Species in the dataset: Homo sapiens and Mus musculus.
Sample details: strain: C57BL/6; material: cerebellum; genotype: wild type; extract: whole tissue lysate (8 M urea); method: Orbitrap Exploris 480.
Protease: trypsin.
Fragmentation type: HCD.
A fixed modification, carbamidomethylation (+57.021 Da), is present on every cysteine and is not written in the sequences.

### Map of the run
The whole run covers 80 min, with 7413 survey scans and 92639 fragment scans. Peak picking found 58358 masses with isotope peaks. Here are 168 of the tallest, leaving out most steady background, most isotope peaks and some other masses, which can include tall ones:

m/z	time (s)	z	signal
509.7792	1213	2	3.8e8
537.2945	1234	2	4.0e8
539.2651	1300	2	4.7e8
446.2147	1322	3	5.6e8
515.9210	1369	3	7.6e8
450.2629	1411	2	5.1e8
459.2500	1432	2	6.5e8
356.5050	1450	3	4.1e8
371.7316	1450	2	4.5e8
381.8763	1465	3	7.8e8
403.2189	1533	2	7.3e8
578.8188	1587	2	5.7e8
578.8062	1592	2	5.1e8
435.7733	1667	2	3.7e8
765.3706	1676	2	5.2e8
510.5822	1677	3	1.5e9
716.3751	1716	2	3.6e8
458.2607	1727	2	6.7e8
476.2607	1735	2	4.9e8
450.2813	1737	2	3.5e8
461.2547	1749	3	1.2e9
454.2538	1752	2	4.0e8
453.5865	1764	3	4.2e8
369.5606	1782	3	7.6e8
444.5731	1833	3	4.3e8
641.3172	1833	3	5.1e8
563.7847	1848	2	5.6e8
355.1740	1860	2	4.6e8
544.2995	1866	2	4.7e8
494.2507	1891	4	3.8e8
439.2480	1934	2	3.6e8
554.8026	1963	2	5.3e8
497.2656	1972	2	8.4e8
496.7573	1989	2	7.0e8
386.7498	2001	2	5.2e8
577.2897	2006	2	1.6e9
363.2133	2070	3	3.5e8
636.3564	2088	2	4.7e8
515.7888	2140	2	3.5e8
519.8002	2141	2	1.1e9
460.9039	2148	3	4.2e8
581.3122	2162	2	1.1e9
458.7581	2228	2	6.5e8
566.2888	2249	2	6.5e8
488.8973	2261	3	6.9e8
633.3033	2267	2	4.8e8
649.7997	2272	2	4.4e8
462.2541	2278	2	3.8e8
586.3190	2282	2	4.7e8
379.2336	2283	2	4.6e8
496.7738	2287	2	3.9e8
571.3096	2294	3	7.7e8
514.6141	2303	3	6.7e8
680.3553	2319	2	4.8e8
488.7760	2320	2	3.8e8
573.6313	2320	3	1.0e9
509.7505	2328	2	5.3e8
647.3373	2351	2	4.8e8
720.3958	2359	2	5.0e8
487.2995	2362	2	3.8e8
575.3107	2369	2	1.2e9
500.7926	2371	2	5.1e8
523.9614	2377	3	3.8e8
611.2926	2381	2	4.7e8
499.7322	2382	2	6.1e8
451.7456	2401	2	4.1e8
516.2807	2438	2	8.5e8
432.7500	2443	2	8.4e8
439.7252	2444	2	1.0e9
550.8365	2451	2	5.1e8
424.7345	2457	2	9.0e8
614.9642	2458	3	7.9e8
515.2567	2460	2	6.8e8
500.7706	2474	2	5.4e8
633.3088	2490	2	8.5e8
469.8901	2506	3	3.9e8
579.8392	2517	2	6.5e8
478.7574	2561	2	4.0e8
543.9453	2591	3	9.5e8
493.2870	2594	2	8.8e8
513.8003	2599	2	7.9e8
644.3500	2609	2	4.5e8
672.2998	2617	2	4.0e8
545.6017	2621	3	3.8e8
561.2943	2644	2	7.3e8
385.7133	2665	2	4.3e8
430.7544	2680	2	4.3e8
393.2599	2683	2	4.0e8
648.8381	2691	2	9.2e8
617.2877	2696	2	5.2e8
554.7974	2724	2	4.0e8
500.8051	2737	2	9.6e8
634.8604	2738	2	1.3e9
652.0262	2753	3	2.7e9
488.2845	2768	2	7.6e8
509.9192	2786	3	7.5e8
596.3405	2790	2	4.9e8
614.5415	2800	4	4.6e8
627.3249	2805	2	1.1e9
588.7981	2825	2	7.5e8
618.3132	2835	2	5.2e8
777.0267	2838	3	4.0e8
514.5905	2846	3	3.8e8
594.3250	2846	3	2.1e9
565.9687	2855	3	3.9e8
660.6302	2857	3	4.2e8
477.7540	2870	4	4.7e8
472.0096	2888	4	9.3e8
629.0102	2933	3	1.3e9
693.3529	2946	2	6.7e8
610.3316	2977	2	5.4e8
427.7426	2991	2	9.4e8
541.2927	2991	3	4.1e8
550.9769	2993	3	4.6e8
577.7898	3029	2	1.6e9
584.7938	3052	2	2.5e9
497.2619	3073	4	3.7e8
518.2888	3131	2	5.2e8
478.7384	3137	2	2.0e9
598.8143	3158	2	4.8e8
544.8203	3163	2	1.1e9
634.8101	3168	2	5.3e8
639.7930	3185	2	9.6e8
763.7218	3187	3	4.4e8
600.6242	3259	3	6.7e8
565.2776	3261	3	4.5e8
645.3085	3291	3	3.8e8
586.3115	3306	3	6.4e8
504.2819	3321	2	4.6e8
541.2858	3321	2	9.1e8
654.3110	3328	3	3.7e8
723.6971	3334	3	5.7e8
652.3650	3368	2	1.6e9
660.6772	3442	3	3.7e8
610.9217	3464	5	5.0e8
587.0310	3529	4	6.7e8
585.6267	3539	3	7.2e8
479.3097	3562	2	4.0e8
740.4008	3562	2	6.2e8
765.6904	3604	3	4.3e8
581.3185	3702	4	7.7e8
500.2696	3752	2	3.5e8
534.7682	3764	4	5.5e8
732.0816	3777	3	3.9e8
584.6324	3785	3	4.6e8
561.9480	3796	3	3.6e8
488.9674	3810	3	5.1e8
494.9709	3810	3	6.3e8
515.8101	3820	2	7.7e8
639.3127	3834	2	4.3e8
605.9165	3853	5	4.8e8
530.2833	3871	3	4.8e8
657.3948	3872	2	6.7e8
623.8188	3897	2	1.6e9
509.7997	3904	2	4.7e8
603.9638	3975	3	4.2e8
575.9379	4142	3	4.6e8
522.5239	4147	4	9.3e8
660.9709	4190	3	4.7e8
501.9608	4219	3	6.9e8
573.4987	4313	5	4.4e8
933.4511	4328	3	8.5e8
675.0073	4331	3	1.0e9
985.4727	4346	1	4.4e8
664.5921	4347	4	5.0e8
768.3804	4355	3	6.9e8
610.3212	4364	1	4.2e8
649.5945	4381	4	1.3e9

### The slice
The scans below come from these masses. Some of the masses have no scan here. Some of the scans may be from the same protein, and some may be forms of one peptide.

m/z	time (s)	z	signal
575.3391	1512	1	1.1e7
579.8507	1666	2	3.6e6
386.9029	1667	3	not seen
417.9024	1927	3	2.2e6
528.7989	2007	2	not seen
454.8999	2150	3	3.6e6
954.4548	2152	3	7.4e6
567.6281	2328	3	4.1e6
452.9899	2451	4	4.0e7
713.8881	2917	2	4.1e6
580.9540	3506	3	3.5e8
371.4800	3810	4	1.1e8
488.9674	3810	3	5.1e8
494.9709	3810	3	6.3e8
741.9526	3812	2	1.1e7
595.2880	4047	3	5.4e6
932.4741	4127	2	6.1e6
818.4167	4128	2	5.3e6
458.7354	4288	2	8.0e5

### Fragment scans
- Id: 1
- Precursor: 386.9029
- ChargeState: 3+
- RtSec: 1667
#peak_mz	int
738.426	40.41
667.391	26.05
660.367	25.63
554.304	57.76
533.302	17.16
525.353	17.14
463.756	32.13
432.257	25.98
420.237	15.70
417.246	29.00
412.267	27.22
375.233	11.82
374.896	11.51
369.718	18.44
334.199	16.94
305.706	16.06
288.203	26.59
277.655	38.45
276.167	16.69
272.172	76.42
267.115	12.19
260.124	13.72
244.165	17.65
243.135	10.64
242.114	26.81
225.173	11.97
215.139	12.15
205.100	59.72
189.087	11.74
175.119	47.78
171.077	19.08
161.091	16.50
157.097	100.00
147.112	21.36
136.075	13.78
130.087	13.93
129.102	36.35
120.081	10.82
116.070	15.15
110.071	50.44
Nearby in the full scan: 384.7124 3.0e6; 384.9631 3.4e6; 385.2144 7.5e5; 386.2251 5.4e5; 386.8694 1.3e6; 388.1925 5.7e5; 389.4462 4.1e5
Possible peptides: {"ARALLTTGSLR": "99%"}
Explained peaks: y1+ 175.119, y2+ 288.203, y3+ 375.233, b4+ 412.267, y4+ 432.257, b5+ 525.353, y5+ 533.302
Apparently also in the isolation window: TMSTALHELR, 3+, precursor 386.87. Ions: y3+ 417.246, y4+ 554.304, y5+ 667.391, y6+ 738.426

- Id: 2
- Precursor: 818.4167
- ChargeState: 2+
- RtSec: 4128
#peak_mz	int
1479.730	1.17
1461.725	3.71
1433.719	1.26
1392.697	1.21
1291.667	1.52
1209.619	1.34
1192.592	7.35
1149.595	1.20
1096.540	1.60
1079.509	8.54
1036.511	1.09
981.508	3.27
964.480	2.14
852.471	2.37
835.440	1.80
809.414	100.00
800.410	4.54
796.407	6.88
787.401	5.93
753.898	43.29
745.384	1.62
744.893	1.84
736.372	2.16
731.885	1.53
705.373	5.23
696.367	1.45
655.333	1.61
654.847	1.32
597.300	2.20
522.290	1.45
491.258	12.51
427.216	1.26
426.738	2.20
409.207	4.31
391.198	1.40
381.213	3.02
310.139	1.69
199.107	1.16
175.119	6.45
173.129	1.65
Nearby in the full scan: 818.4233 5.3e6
Possible peptides: {"EPTVIDEVRTGTYR": "99%"}
Explained peaks: y1+ 175.119, a2+ 199.107, b3-H2O+ 310.139, b4-H2O+ 409.207, y7++ 426.738, b4+ 427.216, y8++ 491.258, b5-H2O+ 522.290, y5+ 597.300, y11++ 654.847, b6+ 655.333, y12-H2O++ 696.367, y12++ 705.373, y6-NH3+ 736.372, y13-H2O++ 744.893, y13-NH3++ 745.384, y13++ 753.898, p-H2O++ 809.414, y7-NH3+ 835.440, y7+ 852.471, y8-NH3+ 964.480, y8+ 981.508, y9-NH3+ 1079.509, y9+ 1096.540, y10-NH3+ 1192.592, y10+ 1209.619, y11-NH3+ 1291.667, y12-NH3+ 1392.697, a13+ 1433.719, b13+ 1461.725

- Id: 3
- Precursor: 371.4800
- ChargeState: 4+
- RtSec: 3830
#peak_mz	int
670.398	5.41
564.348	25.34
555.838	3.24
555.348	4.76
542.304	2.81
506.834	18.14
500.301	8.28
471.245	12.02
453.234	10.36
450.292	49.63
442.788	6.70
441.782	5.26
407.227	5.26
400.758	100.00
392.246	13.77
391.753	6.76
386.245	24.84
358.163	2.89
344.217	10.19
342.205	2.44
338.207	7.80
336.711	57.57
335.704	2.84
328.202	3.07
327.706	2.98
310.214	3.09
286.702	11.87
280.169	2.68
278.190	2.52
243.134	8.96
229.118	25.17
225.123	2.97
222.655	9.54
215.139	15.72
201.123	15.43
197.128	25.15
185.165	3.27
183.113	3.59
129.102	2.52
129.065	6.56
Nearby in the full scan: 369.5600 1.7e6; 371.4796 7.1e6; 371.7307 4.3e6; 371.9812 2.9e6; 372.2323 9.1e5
Possible peptides: {"EIIDLVLDRIRK": "99%"}
Explained peaks: y1-H2O+ 129.102, internal-ID-CO 201.123, a2+ 215.139, b2-H2O+ 225.123, internal-ID 229.118, b2+ 243.134, y4-NH3++ 278.190, y4++ 286.702, y5-NH3++ 335.704, b3-H2O+ 338.207, y5++ 344.217, y6-H2O++ 391.753, y6-NH3++ 392.246, y6++ 400.758, y7-NH3++ 441.782, y7++ 450.292, b4-H2O+ 453.234, b4+ 471.245, y8++ 506.834, y9-H2O++ 555.348, y9-NH3++ 555.838, y9++ 564.348, y5-NH3+ 670.398

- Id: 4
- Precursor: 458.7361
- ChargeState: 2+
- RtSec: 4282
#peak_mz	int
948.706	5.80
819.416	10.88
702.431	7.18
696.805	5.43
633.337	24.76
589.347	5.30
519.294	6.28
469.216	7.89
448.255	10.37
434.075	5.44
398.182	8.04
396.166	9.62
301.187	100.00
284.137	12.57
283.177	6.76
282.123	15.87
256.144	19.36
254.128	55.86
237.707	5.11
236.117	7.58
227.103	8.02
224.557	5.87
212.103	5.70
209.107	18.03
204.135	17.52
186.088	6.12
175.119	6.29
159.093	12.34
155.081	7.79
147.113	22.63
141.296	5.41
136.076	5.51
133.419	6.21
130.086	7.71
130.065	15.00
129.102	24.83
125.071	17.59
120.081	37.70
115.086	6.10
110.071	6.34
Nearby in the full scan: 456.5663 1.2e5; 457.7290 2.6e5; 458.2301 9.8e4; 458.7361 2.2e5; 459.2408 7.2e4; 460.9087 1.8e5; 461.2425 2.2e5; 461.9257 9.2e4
Possible peptides: {"PWNAFPGK": "99%"}
Explained peaks: imm(F) 120.081, y1-H2O+ 129.102, y1-NH3+ 130.086, y1+ 147.113, internal-PG 155.081, imm(W) 159.093, internal-NA 186.088, y2+ 204.135, a2+ 256.144, y3-H2O+ 283.177, b2+ 284.137, y3+ 301.187, b3+ 398.182, y4+ 448.255, b4+ 469.216, y5+ 519.294, y6+ 633.337, y7+ 819.416

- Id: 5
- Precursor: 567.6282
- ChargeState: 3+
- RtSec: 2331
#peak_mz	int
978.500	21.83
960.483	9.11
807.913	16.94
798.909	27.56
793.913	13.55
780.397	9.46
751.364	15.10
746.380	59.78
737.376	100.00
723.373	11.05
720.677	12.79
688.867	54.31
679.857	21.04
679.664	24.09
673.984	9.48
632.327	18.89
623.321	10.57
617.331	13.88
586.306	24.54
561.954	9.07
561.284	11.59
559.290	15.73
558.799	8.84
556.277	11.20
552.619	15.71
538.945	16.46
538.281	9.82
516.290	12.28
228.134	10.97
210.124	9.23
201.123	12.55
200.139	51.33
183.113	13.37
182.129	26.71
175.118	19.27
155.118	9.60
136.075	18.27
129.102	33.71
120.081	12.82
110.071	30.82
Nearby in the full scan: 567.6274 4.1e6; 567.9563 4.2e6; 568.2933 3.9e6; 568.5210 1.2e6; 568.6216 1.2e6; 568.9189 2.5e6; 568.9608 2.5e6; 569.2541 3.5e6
Possible peptides: no peptide assigned

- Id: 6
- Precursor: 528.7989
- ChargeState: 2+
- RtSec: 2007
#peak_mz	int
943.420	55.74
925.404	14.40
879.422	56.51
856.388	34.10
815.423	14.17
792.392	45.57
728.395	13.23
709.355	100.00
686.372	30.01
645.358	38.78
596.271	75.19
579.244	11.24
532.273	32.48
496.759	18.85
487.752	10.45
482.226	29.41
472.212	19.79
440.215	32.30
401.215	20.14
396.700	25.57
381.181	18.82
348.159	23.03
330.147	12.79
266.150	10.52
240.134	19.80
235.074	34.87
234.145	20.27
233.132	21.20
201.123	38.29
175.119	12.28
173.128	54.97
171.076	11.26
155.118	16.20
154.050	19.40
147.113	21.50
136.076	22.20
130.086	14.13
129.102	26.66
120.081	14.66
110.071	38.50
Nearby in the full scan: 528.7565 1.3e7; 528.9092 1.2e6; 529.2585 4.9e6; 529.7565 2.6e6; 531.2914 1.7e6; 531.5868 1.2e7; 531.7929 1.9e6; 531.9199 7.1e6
Possible peptides: {"VSALPVVDEK": "55%"}
Explained peaks: y1-H2O+ 129.102, y1-NH3+ 130.086, y1+ 147.113, b3-H2O+ 240.134, y6+ 686.372
Apparently also in the isolation window: LSM[Oxidation]INTM[Oxidation]SK, 2+, precursor 528.76. Ions: b2+ 201.123, y2+ 234.145, b3+ 348.159, y3+ 381.181, y4+ 482.226, y5+ 596.271, y6+ 709.355, y7+ 856.388, y8+ 943.420

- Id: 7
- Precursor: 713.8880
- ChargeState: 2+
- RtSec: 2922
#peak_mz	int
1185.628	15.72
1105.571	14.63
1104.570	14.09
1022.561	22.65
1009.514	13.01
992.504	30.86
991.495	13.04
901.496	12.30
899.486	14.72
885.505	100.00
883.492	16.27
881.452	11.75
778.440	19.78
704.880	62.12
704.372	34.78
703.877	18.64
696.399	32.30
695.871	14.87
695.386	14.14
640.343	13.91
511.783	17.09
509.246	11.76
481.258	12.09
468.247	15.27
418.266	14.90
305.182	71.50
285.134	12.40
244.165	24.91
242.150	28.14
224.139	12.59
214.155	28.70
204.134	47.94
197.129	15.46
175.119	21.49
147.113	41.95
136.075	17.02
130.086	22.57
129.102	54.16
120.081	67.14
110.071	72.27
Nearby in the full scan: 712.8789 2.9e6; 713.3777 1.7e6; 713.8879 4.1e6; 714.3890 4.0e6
Possible peptides: unknown

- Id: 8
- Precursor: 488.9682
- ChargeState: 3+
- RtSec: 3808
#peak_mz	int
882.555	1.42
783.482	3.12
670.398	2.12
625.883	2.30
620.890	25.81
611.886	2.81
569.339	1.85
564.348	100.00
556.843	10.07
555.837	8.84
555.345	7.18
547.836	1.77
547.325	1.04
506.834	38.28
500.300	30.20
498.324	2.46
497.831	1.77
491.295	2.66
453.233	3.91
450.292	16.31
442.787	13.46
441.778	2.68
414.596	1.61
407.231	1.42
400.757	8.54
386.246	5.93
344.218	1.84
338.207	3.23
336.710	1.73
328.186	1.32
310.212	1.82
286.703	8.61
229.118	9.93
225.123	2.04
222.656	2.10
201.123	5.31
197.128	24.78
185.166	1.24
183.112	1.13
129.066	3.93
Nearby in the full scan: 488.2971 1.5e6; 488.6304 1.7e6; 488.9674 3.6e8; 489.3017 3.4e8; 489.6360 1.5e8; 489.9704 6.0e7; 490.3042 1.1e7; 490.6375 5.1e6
Relative to scan 3, this peptide measures about 18.01 Da lighter. Recurring here: scan 3's y4++, y5++, y6++, y7++, y8++ and y9++. Shifted by that mass: that scan's b2+ to 225.123, b4+ to 453.233.
Possible peptides: {"[Glu->pyro-Glu]-EIIDLVLDRIRK": "75%"}
Explained peaks: a2+ 197.128, internal-ID-CO 201.123, b2+ 225.123, internal-ID 229.118, y4++ 286.703, a3+ 310.212, internal-DLV 328.186, b3+ 338.207, y5++ 344.218, y6++ 400.757, y7-NH3++ 441.778, y7++ 450.292, b4+ 453.233, y8-H2O++ 497.831, y8-NH3++ 498.324, y8++ 506.834, y9-H2O++ 555.345, y9-NH3++ 555.837, y9++ 564.348, y10-H2O++ 611.886, y10++ 620.890, y5-NH3+ 670.398, y6-NH3+ 783.482, y7-NH3+ 882.555

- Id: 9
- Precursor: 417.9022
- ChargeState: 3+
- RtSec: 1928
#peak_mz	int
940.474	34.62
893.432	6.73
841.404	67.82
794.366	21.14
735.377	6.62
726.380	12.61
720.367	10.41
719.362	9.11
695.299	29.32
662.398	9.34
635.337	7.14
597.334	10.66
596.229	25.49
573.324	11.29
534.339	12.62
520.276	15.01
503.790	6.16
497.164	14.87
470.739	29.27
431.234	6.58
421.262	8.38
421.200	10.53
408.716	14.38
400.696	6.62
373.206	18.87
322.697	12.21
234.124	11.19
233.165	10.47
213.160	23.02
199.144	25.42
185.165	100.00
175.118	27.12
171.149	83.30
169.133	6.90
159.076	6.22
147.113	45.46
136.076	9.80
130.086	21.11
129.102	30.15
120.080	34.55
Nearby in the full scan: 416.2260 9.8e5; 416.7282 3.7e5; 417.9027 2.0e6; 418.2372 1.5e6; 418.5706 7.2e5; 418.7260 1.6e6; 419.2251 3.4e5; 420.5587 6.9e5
Possible peptides: {"LVVVDEHDVVK": "99%"}
Explained peaks: y1-H2O+ 129.102, y1-NH3+ 130.086, y1+ 147.113, internal-VV-CO 171.149, a2+ 185.165, internal-VV 199.144, b2+ 213.160, y8++ 470.739, internal-DEHD 497.164, y9++ 520.276, y5+ 597.334, y6+ 726.380, y7+ 841.404, y8+ 940.474

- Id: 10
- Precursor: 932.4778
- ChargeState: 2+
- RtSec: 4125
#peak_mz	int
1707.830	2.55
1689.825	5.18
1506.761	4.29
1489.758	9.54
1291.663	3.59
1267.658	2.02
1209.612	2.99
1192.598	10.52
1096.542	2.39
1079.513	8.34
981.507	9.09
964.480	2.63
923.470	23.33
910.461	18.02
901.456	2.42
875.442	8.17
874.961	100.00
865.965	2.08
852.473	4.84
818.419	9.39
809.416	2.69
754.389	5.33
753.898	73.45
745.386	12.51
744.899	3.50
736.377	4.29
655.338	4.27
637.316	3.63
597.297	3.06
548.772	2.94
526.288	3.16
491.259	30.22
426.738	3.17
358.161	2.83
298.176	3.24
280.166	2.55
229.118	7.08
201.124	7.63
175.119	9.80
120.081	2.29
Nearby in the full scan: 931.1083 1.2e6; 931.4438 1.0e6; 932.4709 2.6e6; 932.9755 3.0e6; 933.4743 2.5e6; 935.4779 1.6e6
Against scan 2, the neutral mass is about 228.12 Da heavier. Recurring here: scan 2's y1+, y5+, y7+, y8+, y8++, y9+, y10+ and y13++. Shifted by that mass: scan 2's b4+ to 655.338 (b6+ here), b13+ to 1689.825 (b15+ here).
Possible peptides: {"DLEPTVIDEVRTGTYR": "99%"}
Explained peaks: y1+ 175.119, a2+ 201.124, b2+ 229.118, internal-PTV-H2O 280.166, internal-PTV 298.176, b3+ 358.161, y8++ 491.259, internal-PTVID 526.288, y9++ 548.772, y5+ 597.297, b6-H2O+ 637.316, b6+ 655.338, y6-NH3+ 736.377, y13-H2O++ 744.899, y13-NH3++ 745.386, y13++ 753.898, y14-H2O++ 809.416, y14++ 818.419, y7+ 852.473, y15-H2O++ 865.965, y15++ 874.961, p-H2O++ 923.470, y8-NH3+ 964.480, y8+ 981.507, y9-NH3+ 1079.513, y9+ 1096.542, y10-NH3+ 1192.598, y10+ 1209.612, b11+ 1267.658, y11-NH3+ 1291.663, y13-NH3+ 1489.758, b15+ 1689.825

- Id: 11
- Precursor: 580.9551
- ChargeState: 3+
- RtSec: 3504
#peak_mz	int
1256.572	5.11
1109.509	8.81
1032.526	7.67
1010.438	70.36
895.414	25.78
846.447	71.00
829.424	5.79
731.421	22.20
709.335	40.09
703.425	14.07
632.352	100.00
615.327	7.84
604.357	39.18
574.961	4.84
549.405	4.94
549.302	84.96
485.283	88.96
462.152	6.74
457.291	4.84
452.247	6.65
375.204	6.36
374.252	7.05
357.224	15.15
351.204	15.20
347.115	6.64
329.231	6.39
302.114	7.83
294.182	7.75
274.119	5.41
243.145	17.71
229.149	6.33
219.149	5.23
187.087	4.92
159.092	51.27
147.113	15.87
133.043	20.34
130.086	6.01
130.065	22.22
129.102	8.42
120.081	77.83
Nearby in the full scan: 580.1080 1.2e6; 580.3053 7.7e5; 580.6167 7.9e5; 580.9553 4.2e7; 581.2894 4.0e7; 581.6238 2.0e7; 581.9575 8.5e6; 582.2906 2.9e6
Possible peptides: {"RSIQFVDWCPTGFK": "99%"}
Explained peaks: imm(F) 120.081, y1-H2O+ 129.102, y1-NH3+ 130.086, imm(C(cam)) 133.043, y1+ 147.113, imm(W) 159.092, b4++ 243.145, internal-DW-CO 274.119, y2+ 294.182, internal-DW 302.114, a3+ 329.231, internal-WC 347.115, y3+ 351.204, b3+ 357.224, internal-QFV 375.204, y4+ 452.247, a4+ 457.291, b4+ 485.283, y5+ 549.302, a5+ 604.357, b5-NH3+ 615.327, b5+ 632.352, a6+ 703.425, y6+ 709.335, b6+ 731.421, b7-NH3+ 829.424, b7+ 846.447, y7+ 895.414, y8+ 1010.438, b8+ 1032.526, y9+ 1109.509, y10+ 1256.572

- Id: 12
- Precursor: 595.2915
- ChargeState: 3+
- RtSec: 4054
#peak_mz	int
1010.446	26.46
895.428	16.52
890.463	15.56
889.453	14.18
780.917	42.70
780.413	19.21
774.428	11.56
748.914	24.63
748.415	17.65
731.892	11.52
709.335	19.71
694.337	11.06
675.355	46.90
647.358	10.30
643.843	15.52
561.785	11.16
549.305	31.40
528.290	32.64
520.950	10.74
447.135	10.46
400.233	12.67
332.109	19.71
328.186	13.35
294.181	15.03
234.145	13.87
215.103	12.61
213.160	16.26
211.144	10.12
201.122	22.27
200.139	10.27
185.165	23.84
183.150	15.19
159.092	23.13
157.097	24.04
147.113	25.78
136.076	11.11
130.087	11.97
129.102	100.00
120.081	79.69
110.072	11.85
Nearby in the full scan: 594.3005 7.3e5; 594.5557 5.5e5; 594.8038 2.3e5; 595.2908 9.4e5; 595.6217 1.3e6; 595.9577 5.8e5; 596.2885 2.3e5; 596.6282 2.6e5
Against scan 11, the neutral mass is about 43.01 Da heavier. Shared peaks include that scan's y1+, y2+, y5+, y6+ and y8+. Moved by the same mass: scan 11's b3+ to 400.233, b4+ to 528.290, b5+ to 675.355, b6+ to 774.428, b7+ to 889.453.
Possible peptides: {"[Carbamyl]-RSIQFVDWCPTGFK": "80%"}
Explained peaks: imm(F) 120.081, y1-H2O+ 129.102, y1-NH3+ 130.087, y1+ 147.113, imm(W) 159.092, internal-SI 201.122, internal-VD 215.103, y2+ 294.181, b3+ 400.233, b4+ 528.290, y5+ 549.305, b5+ 675.355, y6+ 709.335, b6+ 774.428, b7+ 889.453, b7+ isotope 890.463, y8+ 1010.446

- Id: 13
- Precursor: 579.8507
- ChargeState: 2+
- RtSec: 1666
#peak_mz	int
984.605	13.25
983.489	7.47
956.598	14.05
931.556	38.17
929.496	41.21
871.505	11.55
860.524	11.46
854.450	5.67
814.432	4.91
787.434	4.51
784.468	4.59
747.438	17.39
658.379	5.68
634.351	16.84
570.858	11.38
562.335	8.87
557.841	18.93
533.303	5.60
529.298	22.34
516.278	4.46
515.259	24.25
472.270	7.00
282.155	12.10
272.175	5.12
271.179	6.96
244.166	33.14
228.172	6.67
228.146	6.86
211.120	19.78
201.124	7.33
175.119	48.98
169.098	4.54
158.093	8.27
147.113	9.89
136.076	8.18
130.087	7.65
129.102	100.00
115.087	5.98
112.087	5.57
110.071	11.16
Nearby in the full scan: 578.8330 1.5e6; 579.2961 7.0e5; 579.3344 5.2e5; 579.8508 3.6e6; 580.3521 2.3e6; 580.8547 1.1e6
Possible peptides: {"ARALLTTGSLR": "99%"}
Explained peaks: imm(R-NH3) 112.087, y1-NH3+ 158.093, y1+ 175.119, b2-NH3+ 211.120, b2+ 228.146, y2-NH3+ 271.179, b3-NH3+ 282.155, y5-NH3+ 516.278, y5+ 533.303, y6+ 634.351, y7+ 747.438, b8+ 784.468, y8+ 860.524, b9+ 871.505, y9+ 931.556

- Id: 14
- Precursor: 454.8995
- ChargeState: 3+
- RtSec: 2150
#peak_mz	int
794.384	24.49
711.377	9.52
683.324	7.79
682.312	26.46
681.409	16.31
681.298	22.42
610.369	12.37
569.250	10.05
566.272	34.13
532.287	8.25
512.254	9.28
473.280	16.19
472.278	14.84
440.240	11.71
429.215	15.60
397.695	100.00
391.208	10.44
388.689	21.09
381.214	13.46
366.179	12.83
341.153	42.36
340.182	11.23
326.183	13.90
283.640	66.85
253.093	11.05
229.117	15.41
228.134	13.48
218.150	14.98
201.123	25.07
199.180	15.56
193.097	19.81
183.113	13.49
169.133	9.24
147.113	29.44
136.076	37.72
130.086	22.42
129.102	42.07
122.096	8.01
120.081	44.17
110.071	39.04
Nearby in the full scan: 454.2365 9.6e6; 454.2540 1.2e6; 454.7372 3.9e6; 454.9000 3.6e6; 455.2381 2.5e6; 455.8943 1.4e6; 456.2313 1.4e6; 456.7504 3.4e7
Possible peptides: {"LDHKFD[Dehydrated]LMYAK": "80%", "LD[Dehydrated]HKFDLMYAK": "5%"}
The site of the modification is ambiguous.
Explained peaks, assuming the first: imm(H) 110.071, imm(F) 120.081, y1-H2O+ 129.102, y1-NH3+ 130.086, imm(Y) 136.076, y1+ 147.113, a2+ 201.123, y2+ 218.150, b2+ 229.117, b3+ 366.179, y3+ 381.214, y4+ 512.254

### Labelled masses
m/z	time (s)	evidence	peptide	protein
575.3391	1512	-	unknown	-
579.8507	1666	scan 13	ARALLTTGSLR	Synj1
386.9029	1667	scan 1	ARALLTTGSLR	Synj1
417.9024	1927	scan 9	LVVVDEHDVVK	Prkag1
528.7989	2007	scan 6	VSALPVVDEK (uncertain)	Prkag1, if the peptide is right
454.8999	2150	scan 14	LDHKFD[Dehydrated]LMYAK (site uncertain)	Tuba1b (or a close relative)
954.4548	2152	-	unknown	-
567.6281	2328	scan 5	unknown	-
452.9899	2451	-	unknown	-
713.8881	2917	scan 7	unknown	-
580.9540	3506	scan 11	RSIQFVDWCPTGFK	Tuba1b (or a close relative)
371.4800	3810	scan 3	EIIDLVLDRIRK	Tuba1b (or a close relative)
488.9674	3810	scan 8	[Glu->pyro-Glu]-EIIDLVLDRIRK (uncertain)	Tuba1b (or a close relative), if the peptide is right
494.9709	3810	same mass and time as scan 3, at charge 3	EIIDLVLDRIRK	Tuba1b (or a close relative)
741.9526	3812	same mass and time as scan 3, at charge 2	EIIDLVLDRIRK	Tuba1b (or a close relative)
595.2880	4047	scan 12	[Carbamyl]-RSIQFVDWCPTGFK (uncertain)	Tuba1b (or a close relative), if the peptide is right
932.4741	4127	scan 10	DLEPTVIDEVRTGTYR	Tuba1b (or a close relative)
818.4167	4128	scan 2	EPTVIDEVRTGTYR	Tuba1b (or a close relative)
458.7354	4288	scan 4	PWNAFPGK	Gpm6b (or a close relative)

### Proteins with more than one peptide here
- Scans 2, 3, 10, 11 and 14: 5 peptides of Tubulin alpha-1B chain (Tuba1b, P05213). These scans cover residues 69-84, 113-124, 339-352 and 391-401 of its 451 residues. Each could also come from a close relative. Scans 8 and 12 may belong here too.